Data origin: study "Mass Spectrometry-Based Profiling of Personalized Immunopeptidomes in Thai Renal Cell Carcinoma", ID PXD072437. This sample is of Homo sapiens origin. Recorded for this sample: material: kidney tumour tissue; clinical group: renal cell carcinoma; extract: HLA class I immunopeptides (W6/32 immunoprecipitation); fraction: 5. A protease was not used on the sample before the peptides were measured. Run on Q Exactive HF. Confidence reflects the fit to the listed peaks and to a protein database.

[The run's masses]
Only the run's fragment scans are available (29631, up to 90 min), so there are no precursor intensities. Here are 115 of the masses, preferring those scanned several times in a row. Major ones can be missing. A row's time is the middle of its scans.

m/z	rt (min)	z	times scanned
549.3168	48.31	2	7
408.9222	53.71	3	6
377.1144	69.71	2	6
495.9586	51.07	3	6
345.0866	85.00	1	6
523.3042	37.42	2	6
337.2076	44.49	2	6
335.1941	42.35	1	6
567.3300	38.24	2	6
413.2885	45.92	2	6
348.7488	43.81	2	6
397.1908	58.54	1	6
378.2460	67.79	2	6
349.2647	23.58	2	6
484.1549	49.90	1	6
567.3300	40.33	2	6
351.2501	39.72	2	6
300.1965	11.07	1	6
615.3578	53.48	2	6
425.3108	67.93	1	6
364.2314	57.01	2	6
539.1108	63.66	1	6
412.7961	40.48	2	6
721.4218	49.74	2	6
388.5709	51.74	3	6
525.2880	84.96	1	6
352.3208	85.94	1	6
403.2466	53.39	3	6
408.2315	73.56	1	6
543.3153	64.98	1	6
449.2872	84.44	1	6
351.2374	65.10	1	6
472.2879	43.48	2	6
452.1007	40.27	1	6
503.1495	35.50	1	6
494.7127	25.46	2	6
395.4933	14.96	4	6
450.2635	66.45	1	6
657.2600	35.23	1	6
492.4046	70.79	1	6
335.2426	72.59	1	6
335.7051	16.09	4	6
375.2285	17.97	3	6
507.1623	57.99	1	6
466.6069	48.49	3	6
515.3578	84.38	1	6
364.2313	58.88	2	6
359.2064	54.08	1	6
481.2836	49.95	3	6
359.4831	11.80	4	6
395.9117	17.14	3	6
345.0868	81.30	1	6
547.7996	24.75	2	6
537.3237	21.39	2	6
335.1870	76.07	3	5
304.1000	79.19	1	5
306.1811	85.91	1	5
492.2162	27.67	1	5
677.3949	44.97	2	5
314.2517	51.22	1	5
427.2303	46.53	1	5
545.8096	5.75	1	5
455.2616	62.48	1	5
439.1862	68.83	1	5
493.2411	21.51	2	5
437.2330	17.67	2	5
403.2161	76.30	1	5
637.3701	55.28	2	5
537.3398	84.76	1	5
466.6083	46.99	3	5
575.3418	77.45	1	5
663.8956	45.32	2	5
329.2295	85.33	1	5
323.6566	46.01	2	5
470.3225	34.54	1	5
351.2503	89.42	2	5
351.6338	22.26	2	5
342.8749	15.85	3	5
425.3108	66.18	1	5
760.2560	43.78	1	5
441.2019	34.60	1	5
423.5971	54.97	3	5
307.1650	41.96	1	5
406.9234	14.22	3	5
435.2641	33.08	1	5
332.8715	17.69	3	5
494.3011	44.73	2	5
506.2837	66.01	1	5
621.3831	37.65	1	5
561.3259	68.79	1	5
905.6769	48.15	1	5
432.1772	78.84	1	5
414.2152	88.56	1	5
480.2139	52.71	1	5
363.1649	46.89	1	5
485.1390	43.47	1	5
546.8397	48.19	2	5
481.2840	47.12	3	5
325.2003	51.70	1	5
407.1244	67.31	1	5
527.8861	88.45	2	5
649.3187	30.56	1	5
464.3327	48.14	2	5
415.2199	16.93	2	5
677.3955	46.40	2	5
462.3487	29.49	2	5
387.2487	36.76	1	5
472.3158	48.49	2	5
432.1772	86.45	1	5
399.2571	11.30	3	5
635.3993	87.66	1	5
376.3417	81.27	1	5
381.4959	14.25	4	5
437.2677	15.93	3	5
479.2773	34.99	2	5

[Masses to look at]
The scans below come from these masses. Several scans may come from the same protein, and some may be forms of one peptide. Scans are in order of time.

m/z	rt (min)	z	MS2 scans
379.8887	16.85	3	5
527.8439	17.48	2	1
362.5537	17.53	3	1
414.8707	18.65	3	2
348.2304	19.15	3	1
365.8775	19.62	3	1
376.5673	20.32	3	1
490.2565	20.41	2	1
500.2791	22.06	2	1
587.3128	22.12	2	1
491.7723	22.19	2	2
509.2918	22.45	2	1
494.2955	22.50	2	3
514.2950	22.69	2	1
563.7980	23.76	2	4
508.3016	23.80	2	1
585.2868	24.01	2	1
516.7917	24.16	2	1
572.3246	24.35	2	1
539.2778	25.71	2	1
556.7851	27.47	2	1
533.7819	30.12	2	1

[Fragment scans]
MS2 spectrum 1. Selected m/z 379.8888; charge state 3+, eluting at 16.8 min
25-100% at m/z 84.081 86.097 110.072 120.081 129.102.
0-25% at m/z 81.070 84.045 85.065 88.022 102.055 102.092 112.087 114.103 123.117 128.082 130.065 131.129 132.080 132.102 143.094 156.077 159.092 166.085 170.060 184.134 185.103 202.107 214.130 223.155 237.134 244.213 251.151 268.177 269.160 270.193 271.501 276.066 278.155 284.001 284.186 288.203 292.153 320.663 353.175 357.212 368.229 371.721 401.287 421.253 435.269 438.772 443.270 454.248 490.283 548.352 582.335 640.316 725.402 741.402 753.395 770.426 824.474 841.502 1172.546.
Peak annotations: 132.102 is y1, 269.160 is y2, 368.229 is y3, 753.395 is y6, 129.102 is b2++, 770.426 is b6, 251.151 is y2-H2O, 237.134 is int(VH), 84.045 is imm Q-NH3, 84.081 is imm K-NH3, 86.097 is imm L/I, 110.072 is imm H, 112.087 is imm R-NH3
Peptide call: KKQRNDVHL
Estimated probability: 80%

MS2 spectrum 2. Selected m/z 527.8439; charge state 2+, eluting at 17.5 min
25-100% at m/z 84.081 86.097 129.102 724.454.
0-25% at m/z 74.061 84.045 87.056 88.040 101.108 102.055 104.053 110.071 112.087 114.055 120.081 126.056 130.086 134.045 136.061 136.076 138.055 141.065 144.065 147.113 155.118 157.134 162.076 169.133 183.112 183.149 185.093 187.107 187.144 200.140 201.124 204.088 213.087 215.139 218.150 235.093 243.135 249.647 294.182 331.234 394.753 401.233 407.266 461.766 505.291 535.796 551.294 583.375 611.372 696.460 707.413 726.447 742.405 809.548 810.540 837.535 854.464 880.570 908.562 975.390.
Peak annotations: 147.113 is y1, 218.150 is y2, 331.234 is y3, 249.647 is b4++, 611.372 is b5, 724.454 is b6, 837.535 is b7, 129.102 is y1-H2O, 130.086 is y1-NH3, 200.140 is y2-H2O, 201.124 is y2-NH3, 183.149 is a2, 583.375 is a5, 696.460 is a6, 809.548 is a7, 401.233 is int(LRM), 84.081 is imm K-NH3, 86.097 is imm L/I, 101.108 is imm K, 104.053 is imm M, 112.087 is imm R-NH3, 810.540 is a7 iso1
Peptide call: PLRMLLIAK
Estimated probability: 99%

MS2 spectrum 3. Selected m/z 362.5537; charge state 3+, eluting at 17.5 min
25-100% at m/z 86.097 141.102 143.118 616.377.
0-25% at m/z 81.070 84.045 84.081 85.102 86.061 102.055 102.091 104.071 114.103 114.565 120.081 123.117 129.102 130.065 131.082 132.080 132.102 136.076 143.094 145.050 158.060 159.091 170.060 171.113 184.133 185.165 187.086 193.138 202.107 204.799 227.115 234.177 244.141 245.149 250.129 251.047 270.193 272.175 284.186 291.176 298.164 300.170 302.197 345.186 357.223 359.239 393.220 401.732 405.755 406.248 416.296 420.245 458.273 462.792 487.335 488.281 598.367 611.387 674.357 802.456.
Peak annotations: 416.296 is y3, 487.335 is y4, 616.377 is y5, 802.456 is y6, 401.732 is y6++, 458.273 is y7++, 171.113 is b2, 129.102 is y1-H2O, 598.367 is y5-H2O, 393.220 is y6-NH3++, 143.118 is a2, 270.193 is int(LR), 272.175 is int(LW-CO), 300.170 is int(LW), 84.045 is imm E-H2O, 84.081 is imm K-NH3, 86.097 is imm L/I, 102.055 is imm E, 159.091 is imm W
Peptide call: AVLWEALRK
Estimated probability: 99%

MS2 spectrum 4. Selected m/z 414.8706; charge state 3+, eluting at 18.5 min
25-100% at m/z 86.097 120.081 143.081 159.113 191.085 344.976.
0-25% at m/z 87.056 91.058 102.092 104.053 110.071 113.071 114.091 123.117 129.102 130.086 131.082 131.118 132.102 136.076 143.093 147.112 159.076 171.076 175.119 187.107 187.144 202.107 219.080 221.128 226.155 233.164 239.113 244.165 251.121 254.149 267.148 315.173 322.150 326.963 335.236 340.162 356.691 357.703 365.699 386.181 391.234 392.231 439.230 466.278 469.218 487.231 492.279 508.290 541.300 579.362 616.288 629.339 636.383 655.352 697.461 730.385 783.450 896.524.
Peak annotations: 147.112 is y1, 244.165 is y2, 391.234 is y3, 492.279 is y4, 629.339 is y5, 315.173 is y5++, 730.385 is y6, 365.699 is y6++, 439.230 is y7++, 219.080 is b2, 129.102 is y1-H2O, 130.086 is y1-NH3, 226.155 is y2-H2O, 356.691 is y6-H2O++, 191.085 is a2, 322.150 is int(THT-H2O), 340.162 is int(THT), 386.181 is int(FTH), 487.231 is int(FTHT), 104.053 is imm M, 110.071 is imm H, 120.081 is imm F, 392.231 is y3 iso1
Peptide call: SMFFTHTFPK
Estimated probability: 99%

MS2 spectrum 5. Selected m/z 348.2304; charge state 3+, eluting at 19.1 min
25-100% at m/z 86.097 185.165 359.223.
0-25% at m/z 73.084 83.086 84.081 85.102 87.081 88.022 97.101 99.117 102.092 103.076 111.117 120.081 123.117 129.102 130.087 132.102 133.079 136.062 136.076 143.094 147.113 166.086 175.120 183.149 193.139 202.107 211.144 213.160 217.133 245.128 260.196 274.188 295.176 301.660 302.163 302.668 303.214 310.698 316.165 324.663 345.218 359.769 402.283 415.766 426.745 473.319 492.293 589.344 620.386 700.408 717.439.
Peak annotations: 147.113 is y1, 303.214 is y2, 402.283 is y3, 473.319 is y4, 620.386 is y5, 310.698 is y5++, 717.439 is y6, 359.223 is y6++, 415.766 is y7++, 213.160 is b2, 129.102 is y1-H2O, 130.087 is y1-NH3, 700.408 is y6-NH3, 185.165 is a2, 183.149 is int(IP-CO), 211.144 is int(IP), 217.133 is int(PF-CO), 245.128 is int(PF), 316.165 is int(PFA), 84.081 is imm K-NH3, 86.097 is imm L/I, 120.081 is imm F
Peptide call: LVIPFAVRK
Estimated probability: 99%

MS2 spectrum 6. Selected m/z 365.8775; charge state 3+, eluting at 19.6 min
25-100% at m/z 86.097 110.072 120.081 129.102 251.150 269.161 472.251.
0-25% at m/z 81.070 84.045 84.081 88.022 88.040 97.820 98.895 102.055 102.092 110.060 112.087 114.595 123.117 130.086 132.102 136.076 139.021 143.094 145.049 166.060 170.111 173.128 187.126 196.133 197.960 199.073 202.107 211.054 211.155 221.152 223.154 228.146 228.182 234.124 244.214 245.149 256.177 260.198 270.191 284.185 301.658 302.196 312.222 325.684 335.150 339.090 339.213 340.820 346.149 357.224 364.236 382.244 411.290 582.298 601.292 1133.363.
Peak annotations: 132.102 is y1, 269.161 is y2, 382.244 is y3, 256.177 is b2, 357.224 is b3, 472.251 is b4, 601.292 is b5, 251.150 is y2-H2O, 364.236 is y3-H2O, 120.081 is b2-NH3++, 339.213 is b3-H2O, 170.111 is b3-H2O++, 228.182 is a2, 84.045 is imm E-H2O, 86.097 is imm L/I, 88.040 is imm D, 102.055 is imm E, 110.072 is imm H, 112.087 is imm R-NH3
Peptide call: RVTDEILHL
Estimated probability: 99%

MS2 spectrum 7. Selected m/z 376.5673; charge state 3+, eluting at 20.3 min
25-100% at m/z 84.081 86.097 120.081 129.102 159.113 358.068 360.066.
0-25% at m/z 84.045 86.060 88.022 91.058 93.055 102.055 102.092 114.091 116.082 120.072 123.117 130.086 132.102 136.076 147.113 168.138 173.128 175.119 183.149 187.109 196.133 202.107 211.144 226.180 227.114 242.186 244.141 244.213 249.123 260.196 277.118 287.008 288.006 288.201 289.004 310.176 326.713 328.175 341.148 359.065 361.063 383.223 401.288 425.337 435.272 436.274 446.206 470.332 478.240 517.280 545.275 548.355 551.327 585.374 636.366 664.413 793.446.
Peak annotations: 147.113 is y1, 260.196 is y2, 470.332 is y4, 446.206 is b4, 545.275 is b5, 129.102 is y1-H2O, 130.086 is y1-NH3, 242.186 is y2-H2O, 517.280 is a5, 84.081 is imm K-NH3, 86.097 is imm L/I
Peptide call: KAMDVLPILK
Estimated probability: 99%

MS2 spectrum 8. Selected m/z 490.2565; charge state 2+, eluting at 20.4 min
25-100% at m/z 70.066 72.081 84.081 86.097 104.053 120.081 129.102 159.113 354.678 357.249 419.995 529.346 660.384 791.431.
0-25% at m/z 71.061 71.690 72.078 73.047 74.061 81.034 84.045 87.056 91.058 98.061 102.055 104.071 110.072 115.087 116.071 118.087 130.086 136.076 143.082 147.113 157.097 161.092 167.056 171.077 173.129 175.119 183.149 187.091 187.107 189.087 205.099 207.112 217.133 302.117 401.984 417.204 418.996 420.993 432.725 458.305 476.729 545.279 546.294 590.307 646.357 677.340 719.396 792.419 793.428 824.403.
Peak annotations: 175.119 is y1, 458.305 is y4, 529.346 is y5, 660.384 is y6, 791.431 is y7, 189.087 is b2, 171.077 is b2-H2O, 302.117 is b3-H2O, 161.092 is a2, 74.061 is imm T, 86.097 is imm L/I, 104.053 is imm M
Peptide call: STMMAGLLR
Estimated probability: 99%

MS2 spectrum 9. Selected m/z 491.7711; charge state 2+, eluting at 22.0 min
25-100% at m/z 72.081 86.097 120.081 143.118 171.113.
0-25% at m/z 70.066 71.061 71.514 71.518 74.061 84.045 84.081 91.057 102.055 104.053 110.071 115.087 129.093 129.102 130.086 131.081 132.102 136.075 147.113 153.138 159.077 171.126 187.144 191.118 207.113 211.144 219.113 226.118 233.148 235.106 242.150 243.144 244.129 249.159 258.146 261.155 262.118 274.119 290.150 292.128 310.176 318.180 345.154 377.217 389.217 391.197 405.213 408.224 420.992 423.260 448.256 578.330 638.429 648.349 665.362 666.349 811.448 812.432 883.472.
Peak annotations: 147.113 is y1, 261.155 is y2, 408.224 is y3, 578.330 is y5, 665.362 is y6, 812.432 is y7, 883.472 is y8, 171.113 is b2, 318.180 is b3, 405.213 is b4, 129.102 is y1-H2O, 130.086 is y1-NH3, 243.144 is y2-H2O, 244.129 is y2-NH3, 391.197 is y3-NH3, 143.118 is a2, 377.217 is a4, 191.118 is int(AF-CO), 207.113 is int(FS-CO), 219.113 is int(AF), 235.106 is int(FS), 258.146 is int(SGI), 262.118 is int(FN), 274.119 is int(FSG-H2O), 292.128 is int(FSG), 72.081 is imm V, 84.081 is imm K-NH3, 86.097 is imm L/I, 120.081 is imm F
Peptide call: VAFSGIFNK
Estimated probability: 99%

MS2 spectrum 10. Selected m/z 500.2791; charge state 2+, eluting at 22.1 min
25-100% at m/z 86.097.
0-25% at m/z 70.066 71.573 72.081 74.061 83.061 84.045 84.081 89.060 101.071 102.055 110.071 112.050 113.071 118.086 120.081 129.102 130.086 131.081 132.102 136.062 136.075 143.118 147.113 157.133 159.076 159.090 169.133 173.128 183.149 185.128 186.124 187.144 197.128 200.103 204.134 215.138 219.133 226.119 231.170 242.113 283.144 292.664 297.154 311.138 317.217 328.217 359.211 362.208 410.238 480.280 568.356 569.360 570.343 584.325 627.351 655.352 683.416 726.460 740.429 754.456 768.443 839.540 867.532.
Peak annotations: 147.113 is y1, 204.134 is y2, 317.217 is y3, 480.280 is y4, 627.351 is y5, 740.429 is y6, 159.076 is b2, 129.102 is y1-H2O, 130.086 is y1-NH3, 186.124 is y2-H2O, 362.208 is y6-NH3++, 242.113 is b3-H2O, 131.081 is a2, 187.144 is int(TL-CO), 197.128 is int(TL-H2O), 215.138 is int(TL), 283.144 is int(FY-CO), 311.138 is int(FY), 74.061 is imm T, 84.081 is imm K-NH3, 86.097 is imm L/I, 120.081 is imm F, 136.075 is imm Y
Peptide call: ASTLFYLGK
Estimated probability: 99%

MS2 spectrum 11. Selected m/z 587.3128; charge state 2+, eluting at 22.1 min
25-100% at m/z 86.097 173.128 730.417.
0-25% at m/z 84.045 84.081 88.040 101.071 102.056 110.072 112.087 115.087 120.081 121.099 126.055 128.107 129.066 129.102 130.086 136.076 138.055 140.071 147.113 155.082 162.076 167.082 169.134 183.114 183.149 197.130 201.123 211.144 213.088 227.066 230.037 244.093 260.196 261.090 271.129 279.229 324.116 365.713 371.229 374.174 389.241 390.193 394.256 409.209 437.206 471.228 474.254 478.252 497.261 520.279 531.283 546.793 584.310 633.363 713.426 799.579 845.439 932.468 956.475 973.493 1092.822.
Peak annotations: 147.113 is y1, 260.196 is y2, 389.241 is y3, 520.279 is y4, 633.363 is y5, 730.417 is y6, 365.713 is y6++, 845.439 is y7, 973.493 is y8, 201.123 is b2, 129.102 is y1-H2O, 130.086 is y1-NH3, 371.229 is y3-H2O, 956.475 is y8-NH3, 478.252 is y8-H2O++, 183.114 is b2-H2O, 173.128 is a2, 183.149 is int(PL-CO), 211.144 is int(PL), 213.088 is int(DP), 244.093 is int(QD), 261.090 is int(ME), 374.174 is int(LME), 471.228 is int(PLME), 584.310 is int(PLMEL), 84.045 is imm E-H2O, 84.081 is imm K-NH3, 86.097 is imm L/I, 88.040 is imm D, 101.071 is imm Q, 102.056 is imm E
Peptide call: TVQDPLMELK
Estimated probability: 99%

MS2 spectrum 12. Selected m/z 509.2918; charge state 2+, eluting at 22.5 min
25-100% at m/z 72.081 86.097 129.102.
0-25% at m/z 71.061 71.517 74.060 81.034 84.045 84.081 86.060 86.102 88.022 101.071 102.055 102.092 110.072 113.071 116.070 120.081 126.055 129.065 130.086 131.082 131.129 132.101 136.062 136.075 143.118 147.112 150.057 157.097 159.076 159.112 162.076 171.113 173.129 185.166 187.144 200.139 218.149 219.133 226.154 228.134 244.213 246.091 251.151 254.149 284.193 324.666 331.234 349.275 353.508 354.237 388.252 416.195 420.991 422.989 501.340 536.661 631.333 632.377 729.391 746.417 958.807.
Peak annotations: 147.112 is y1, 218.149 is y2, 331.234 is y3, 388.252 is y4, 501.340 is y5, 632.377 is y6, 746.417 is y7, 159.076 is b2, 129.102 is y1-H2O, 130.086 is y1-NH3, 200.139 is y2-H2O, 729.391 is y7-NH3, 254.149 is b3-H2O, 131.082 is a2, 143.118 is int(LG-CO), 171.113 is int(LG), 228.134 is int(LN), 246.091 is int(NM), 284.193 is int(LGL), 416.195 is int(NMLG), 74.060 is imm T, 84.081 is imm K-NH3, 86.097 is imm L/I
Peptide call: GTLNMLGLAK
Estimated probability: 99%

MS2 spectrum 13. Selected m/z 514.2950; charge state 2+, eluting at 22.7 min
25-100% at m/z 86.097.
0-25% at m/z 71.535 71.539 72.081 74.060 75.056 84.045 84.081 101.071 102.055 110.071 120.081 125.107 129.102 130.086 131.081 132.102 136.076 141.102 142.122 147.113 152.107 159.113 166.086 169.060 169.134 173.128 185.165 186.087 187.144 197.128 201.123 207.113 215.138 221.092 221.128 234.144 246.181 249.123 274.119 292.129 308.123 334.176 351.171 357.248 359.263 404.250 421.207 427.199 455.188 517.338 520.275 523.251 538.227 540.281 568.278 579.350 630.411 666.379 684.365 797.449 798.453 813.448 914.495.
Peak annotations: 147.113 is y1, 246.181 is y2, 359.263 is y3, 579.350 is y5, 666.379 is y6, 813.448 is y7, 914.495 is y8, 215.138 is b2, 129.102 is y1-H2O, 130.086 is y1-NH3, 197.128 is b2-H2O, 187.144 is a2, 221.092 is int(GY), 221.128 is int(TF-CO), 249.123 is int(TF), 274.119 is int(FSG-H2O), 292.129 is int(FSG), 308.123 is int(SGY), 334.176 is int(GYL), 421.207 is int(SGYL), 455.188 is int(FSGY), 72.081 is imm V, 74.060 is imm T, 84.081 is imm K-NH3, 86.097 is imm L/I, 120.081 is imm F, 136.076 is imm Y
Peptide call: ITFSGYLVK
Estimated probability: 99%

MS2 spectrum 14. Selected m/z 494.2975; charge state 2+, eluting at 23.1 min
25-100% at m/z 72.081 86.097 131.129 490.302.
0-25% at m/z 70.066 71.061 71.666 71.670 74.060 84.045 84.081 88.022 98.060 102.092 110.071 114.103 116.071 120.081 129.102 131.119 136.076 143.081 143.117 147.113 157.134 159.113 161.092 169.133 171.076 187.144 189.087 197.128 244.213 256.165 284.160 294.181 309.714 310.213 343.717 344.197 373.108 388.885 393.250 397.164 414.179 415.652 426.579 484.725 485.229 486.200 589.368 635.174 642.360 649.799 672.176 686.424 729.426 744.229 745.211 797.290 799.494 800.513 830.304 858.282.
Peak annotations: 147.113 is y1, 294.181 is y2, 393.250 is y3, 490.302 is y4, 589.368 is y5, 686.424 is y6, 343.717 is y6++, 189.087 is b2, 129.102 is y1-H2O, 171.076 is b2-H2O, 284.160 is b3-H2O, 161.092 is a2, 169.133 is int(PV-CO), 197.128 is int(PV), 310.213 is int(LPV), 344.197 is int(PVF), 70.066 is imm P, 72.081 is imm V, 74.060 is imm T, 84.081 is imm K-NH3, 86.097 is imm L/I, 120.081 is imm F
Peptide call: STLPVPVFK
Estimated probability: 99%

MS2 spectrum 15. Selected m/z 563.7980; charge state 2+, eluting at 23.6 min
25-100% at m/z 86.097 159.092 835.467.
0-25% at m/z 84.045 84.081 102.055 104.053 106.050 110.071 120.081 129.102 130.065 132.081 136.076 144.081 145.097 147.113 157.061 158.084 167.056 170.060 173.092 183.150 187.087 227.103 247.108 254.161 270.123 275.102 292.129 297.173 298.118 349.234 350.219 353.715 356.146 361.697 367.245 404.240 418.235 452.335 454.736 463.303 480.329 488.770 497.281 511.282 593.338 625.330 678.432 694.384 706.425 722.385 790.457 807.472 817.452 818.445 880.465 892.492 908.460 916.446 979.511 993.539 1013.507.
Peak annotations: 106.050 is y1, 292.129 is y2, 916.446 is y7, 1013.507 is y8, 367.245 is b3, 480.329 is b4, 706.425 is b6, 353.715 is b6++, 835.467 is b7, 418.235 is b7++, 511.282 is b8++, 349.234 is b3-H2O, 350.219 is b3-NH3, 463.303 is b4-NH3, 817.452 is b7-H2O, 818.445 is b7-NH3, 183.150 is a2, 452.335 is a4, 678.432 is a6, 807.472 is a7, 227.103 is int(PE), 254.161 is int(PR), 356.146 is int(PEE), 593.338 is int(PRLPE), 722.385 is int(PRLPEE), 84.045 is imm E-H2O, 86.097 is imm L/I, 102.055 is imm E, 159.092 is imm W
Peptide call: LPRLPEEWS
Estimated probability: 99%

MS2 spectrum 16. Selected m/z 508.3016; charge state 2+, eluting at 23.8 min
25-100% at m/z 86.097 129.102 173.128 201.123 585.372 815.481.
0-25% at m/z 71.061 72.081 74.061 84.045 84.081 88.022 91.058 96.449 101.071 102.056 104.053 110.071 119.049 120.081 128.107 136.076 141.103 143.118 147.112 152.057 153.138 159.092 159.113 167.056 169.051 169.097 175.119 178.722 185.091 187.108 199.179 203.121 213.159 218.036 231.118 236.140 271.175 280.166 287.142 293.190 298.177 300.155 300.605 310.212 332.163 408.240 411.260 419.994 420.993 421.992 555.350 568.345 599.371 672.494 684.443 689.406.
Peak annotations: 175.119 is y1, 585.372 is y5, 293.190 is y5++, 684.443 is y6, 815.481 is y7, 408.240 is y7++, 201.123 is b2, 332.163 is b3, 271.175 is y2-NH3, 568.345 is y5-NH3, 74.061 is a1, 173.128 is a2, 185.091 is int(PS), 203.121 is int(VM-CO), 231.118 is int(VM), 280.166 is int(PSL-H2O), 298.177 is int(PSL), 411.260 is int(PSLL), 72.081 is imm V, 86.097 is imm L/I, 104.053 is imm M
Peptide call: TVMVPSLLR
Estimated probability: 95%

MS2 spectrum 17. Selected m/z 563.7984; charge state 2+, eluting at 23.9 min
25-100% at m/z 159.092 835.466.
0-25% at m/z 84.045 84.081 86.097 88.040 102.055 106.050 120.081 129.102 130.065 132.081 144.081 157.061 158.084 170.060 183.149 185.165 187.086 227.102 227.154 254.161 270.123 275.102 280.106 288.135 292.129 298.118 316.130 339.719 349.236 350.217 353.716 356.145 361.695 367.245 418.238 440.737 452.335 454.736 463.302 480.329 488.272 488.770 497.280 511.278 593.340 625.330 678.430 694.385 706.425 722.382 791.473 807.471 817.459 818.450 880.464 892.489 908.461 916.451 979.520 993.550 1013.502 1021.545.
Same precursor as scan 15 and at about the same time. The peaks in common include that scan's b6++, b7, b7++, b8++, y1, y2, y7 and y8.
Peak annotations: 106.050 is y1, 292.129 is y2, 916.451 is y7, 1013.502 is y8, 367.245 is b3, 480.329 is b4, 706.425 is b6, 353.716 is b6++, 835.466 is b7, 418.238 is b7++, 1021.545 is b8, 511.278 is b8++, 88.040 is y1-H2O, 349.236 is b3-H2O, 350.217 is b3-NH3, 463.302 is b4-NH3, 817.459 is b7-H2O, 183.149 is a2, 452.335 is a4, 678.430 is a6, 807.471 is a7, 993.550 is a8, 227.102 is int(PE), 254.161 is int(PR), 288.135 is int(EW-CO), 298.118 is int(EW-H2O), 316.130 is int(EW), 356.145 is int(PEE), 593.340 is int(PRLPE), 722.382 is int(PRLPEE), 84.045 is imm E-H2O, 86.097 is imm L/I, 102.055 is imm E, 159.092 is imm W, 818.450 is b7-H2O iso1
Peptide call: LPRLPEEWS
Estimated probability: 99%

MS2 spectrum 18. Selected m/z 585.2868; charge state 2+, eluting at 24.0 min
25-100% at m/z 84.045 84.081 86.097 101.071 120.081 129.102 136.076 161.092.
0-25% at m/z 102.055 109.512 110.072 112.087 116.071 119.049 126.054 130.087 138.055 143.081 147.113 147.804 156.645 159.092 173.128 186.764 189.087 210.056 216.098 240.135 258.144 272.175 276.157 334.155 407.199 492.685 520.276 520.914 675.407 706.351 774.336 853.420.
Peak annotations: 147.113 is y1, 276.157 is y2, 407.199 is y3, 520.276 is y4, 706.351 is y5, 853.420 is y6, 189.087 is b2, 129.102 is y1-H2O, 130.087 is y1-NH3, 258.144 is y2-H2O, 161.092 is a2, 216.098 is int(SQ), 334.155 is int(FW), 84.045 is imm E-H2O, 84.081 is imm K-NH3, 86.097 is imm L/I, 101.071 is imm Q, 102.055 is imm E, 120.081 is imm F, 159.092 is imm W
Peptide call: TSQFWIMEK
Estimated probability: 99%

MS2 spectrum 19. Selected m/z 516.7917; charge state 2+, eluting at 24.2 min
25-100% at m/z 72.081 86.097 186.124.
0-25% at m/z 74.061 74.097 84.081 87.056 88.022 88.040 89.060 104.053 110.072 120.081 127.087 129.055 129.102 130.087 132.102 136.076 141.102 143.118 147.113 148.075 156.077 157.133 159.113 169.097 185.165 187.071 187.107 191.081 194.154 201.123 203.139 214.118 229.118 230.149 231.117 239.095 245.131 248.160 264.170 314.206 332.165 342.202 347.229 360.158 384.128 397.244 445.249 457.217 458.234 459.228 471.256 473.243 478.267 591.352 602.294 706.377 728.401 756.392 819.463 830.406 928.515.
Peak annotations: 147.113 is y1, 248.160 is y2, 347.229 is y3, 478.267 is y4, 591.352 is y5, 706.377 is y6, 819.463 is y7, 214.118 is b2, 129.102 is y1-H2O, 130.087 is y1-NH3, 230.149 is y2-H2O, 87.056 is a1, 186.124 is a2, 201.123 is int(VT), 229.118 is int(LD), 231.117 is int(MV), 245.131 is int(IM), 332.165 is int(MVT), 342.202 is int(LDI), 360.158 is int(DIM), 445.249 is int(IMVT), 459.228 is int(DIMV), 473.243 is int(LDIM), 72.081 is imm V, 74.061 is imm T, 84.081 is imm K-NH3, 86.097 is imm L/I, 88.040 is imm D, 104.053 is imm M
Peptide call: NVLDIMVTK
Estimated probability: 99%

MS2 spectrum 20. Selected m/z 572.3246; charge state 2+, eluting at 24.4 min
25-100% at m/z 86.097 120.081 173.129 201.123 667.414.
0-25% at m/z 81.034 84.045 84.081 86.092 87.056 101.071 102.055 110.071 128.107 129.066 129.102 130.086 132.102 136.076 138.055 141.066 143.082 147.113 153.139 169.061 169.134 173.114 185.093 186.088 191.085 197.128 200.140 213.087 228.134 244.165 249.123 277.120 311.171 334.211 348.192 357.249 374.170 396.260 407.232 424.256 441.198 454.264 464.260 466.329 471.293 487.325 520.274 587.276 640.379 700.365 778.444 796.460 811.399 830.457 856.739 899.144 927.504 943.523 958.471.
Peak annotations: 147.113 is y1, 244.165 is y2, 357.249 is y3, 471.293 is y4, 667.414 is y6, 334.211 is y6++, 796.460 is y7, 943.523 is y8, 201.123 is b2, 348.192 is b3, 129.102 is y1-H2O, 130.086 is y1-NH3, 454.264 is y4-NH3, 778.444 is y7-H2O, 173.129 is a2, 169.134 is int(PV-CO), 197.128 is int(PV), 200.140 is int(NL-CO), 228.134 is int(NL), 249.123 is int(FE-CO), 277.120 is int(FE), 311.171 is int(PVN), 374.170 is int(FEP), 424.256 is int(PVNL), 84.045 is imm E-H2O, 84.081 is imm K-NH3, 86.097 is imm L/I, 87.056 is imm N, 102.055 is imm E, 120.081 is imm F
Peptide call: SIFEPVNLPK
Estimated probability: 99%

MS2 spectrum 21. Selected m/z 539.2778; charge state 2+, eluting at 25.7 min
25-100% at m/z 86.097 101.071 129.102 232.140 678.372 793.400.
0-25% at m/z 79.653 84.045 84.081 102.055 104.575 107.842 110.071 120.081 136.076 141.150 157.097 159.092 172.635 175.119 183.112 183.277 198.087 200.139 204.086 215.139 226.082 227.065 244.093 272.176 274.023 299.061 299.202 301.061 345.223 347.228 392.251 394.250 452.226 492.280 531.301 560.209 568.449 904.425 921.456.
Peak annotations: 175.119 is y1, 232.140 is y2, 345.223 is y3, 531.301 is y4, 678.372 is y5, 793.400 is y6, 921.456 is y7, 157.097 is b2, 904.425 is y7-NH3, 452.226 is y7-H2O++, 129.102 is a2, 244.093 is int(QD), 84.045 is imm Q-NH3, 86.097 is imm L/I, 101.071 is imm Q, 120.081 is imm F, 159.092 is imm W
Peptide call: GVQDFWIGR
Estimated probability: 99%

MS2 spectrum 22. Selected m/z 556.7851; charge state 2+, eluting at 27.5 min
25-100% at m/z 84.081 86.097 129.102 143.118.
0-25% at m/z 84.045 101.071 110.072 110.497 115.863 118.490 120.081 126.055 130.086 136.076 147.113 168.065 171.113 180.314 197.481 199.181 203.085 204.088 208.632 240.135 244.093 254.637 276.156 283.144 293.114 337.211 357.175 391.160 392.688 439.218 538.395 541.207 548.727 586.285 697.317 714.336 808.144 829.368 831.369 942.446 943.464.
Peak annotations: 147.113 is y1, 276.156 is y2, 439.218 is y3, 586.285 is y4, 714.336 is y5, 829.368 is y6, 942.446 is y7, 171.113 is b2, 129.102 is y1-H2O, 130.086 is y1-NH3, 697.317 is y5-NH3, 143.118 is a2, 244.093 is int(DQ), 293.114 is int(YE), 357.175 is int(LDQ), 391.160 is int(DQF), 84.045 is imm E-H2O, 84.081 is imm K-NH3, 86.097 is imm L/I, 101.071 is imm Q, 120.081 is imm F, 136.076 is imm Y, 943.464 is y7 iso1
Peptide call: GLLDQFYEK
Estimated probability: 99%

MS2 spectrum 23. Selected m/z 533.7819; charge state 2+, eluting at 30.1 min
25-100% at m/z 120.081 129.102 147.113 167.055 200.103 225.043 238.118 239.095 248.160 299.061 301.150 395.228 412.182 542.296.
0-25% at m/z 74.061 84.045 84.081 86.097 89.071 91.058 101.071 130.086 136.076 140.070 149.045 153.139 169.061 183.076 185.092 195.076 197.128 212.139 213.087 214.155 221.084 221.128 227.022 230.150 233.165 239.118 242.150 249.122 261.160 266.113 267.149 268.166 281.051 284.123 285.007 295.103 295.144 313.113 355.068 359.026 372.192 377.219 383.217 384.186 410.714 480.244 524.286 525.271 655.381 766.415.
Peak annotations: 147.113 is y1, 248.160 is y2, 395.228 is y3, 542.296 is y4, 655.381 is y5, 213.087 is b2, 284.123 is b3, 412.182 is b4, 525.271 is b5, 129.102 is y1-H2O, 130.086 is y1-NH3, 230.150 is y2-H2O, 377.219 is y3-H2O, 524.286 is y4-H2O, 766.415 is y6-NH3, 383.217 is y6-H2O++, 195.076 is b2-H2O, 266.113 is b3-H2O, 84.045 is a1, 185.092 is a2, 384.186 is a4, 301.150 is int(TAQ), 74.061 is imm T, 84.081 is imm K-NH3, 86.097 is imm L/I, 101.071 is imm Q, 120.081 is imm F
Peptide call: [Gln->pyro-Glu]-QTAQIFFTK
Estimated probability: 99%

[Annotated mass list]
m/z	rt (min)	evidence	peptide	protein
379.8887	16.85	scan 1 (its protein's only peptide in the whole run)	KKQRNDVHL (uncertain)	GLI2, if the peptide is right (rests on one peptide)
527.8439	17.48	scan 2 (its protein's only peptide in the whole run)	PLRMLLIAK	SYTL2 (rests on one peptide)
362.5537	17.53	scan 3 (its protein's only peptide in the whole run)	AVLWEALRK	MAGED1 (or a close relative) (rests on one peptide)
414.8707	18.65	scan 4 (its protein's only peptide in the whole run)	SMFFTHTFPK	HRG (rests on one peptide)
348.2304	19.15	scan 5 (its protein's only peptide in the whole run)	LVIPFAVRK	FLNB (rests on one peptide)
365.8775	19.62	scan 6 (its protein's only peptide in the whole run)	RVTDEILHL	PAPOLA (or a close relative) (rests on one peptide)
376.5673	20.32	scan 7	KAMDVLPILK	TRIO
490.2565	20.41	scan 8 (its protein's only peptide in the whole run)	STMMAGLLR	SHCBP1 (rests on one peptide)
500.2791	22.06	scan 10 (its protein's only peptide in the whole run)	ASTLFYLGK	SAMD9L (rests on one peptide)
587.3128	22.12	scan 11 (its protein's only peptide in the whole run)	TVQDPLMELK	DST (rests on one peptide)
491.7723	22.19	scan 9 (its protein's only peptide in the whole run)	VAFSGIFNK	SPINK13 (rests on one peptide)
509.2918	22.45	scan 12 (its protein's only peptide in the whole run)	GTLNMLGLAK	UXS1 (rests on one peptide)
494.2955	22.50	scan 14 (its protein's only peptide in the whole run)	STLPVPVFK	CXCL13 (rests on one peptide)
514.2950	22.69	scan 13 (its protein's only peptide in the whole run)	ITFSGYLVK	C1QTNF1 (rests on one peptide)
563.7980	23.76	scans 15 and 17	LPRLPEEWS	HSPB1
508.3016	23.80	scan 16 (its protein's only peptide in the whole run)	TVMVPSLLR	MID1IP1 (rests on one peptide)
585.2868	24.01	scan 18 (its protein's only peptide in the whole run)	TSQFWIMEK	BBS10 (rests on one peptide)
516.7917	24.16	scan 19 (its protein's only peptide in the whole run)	NVLDIMVTK	ITPR3 (rests on one peptide)
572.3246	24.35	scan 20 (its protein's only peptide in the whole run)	SIFEPVNLPK	DMXL1 (rests on one peptide)
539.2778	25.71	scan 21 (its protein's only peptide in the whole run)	GVQDFWIGR	B3GNT5 (rests on one peptide)
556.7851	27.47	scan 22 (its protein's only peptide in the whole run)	GLLDQFYEK	SRPX2 (rests on one peptide)
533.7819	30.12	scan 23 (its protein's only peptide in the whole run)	[Gln->pyro-Glu]-QTAQIFFTK	SPRYD3 (rests on one peptide)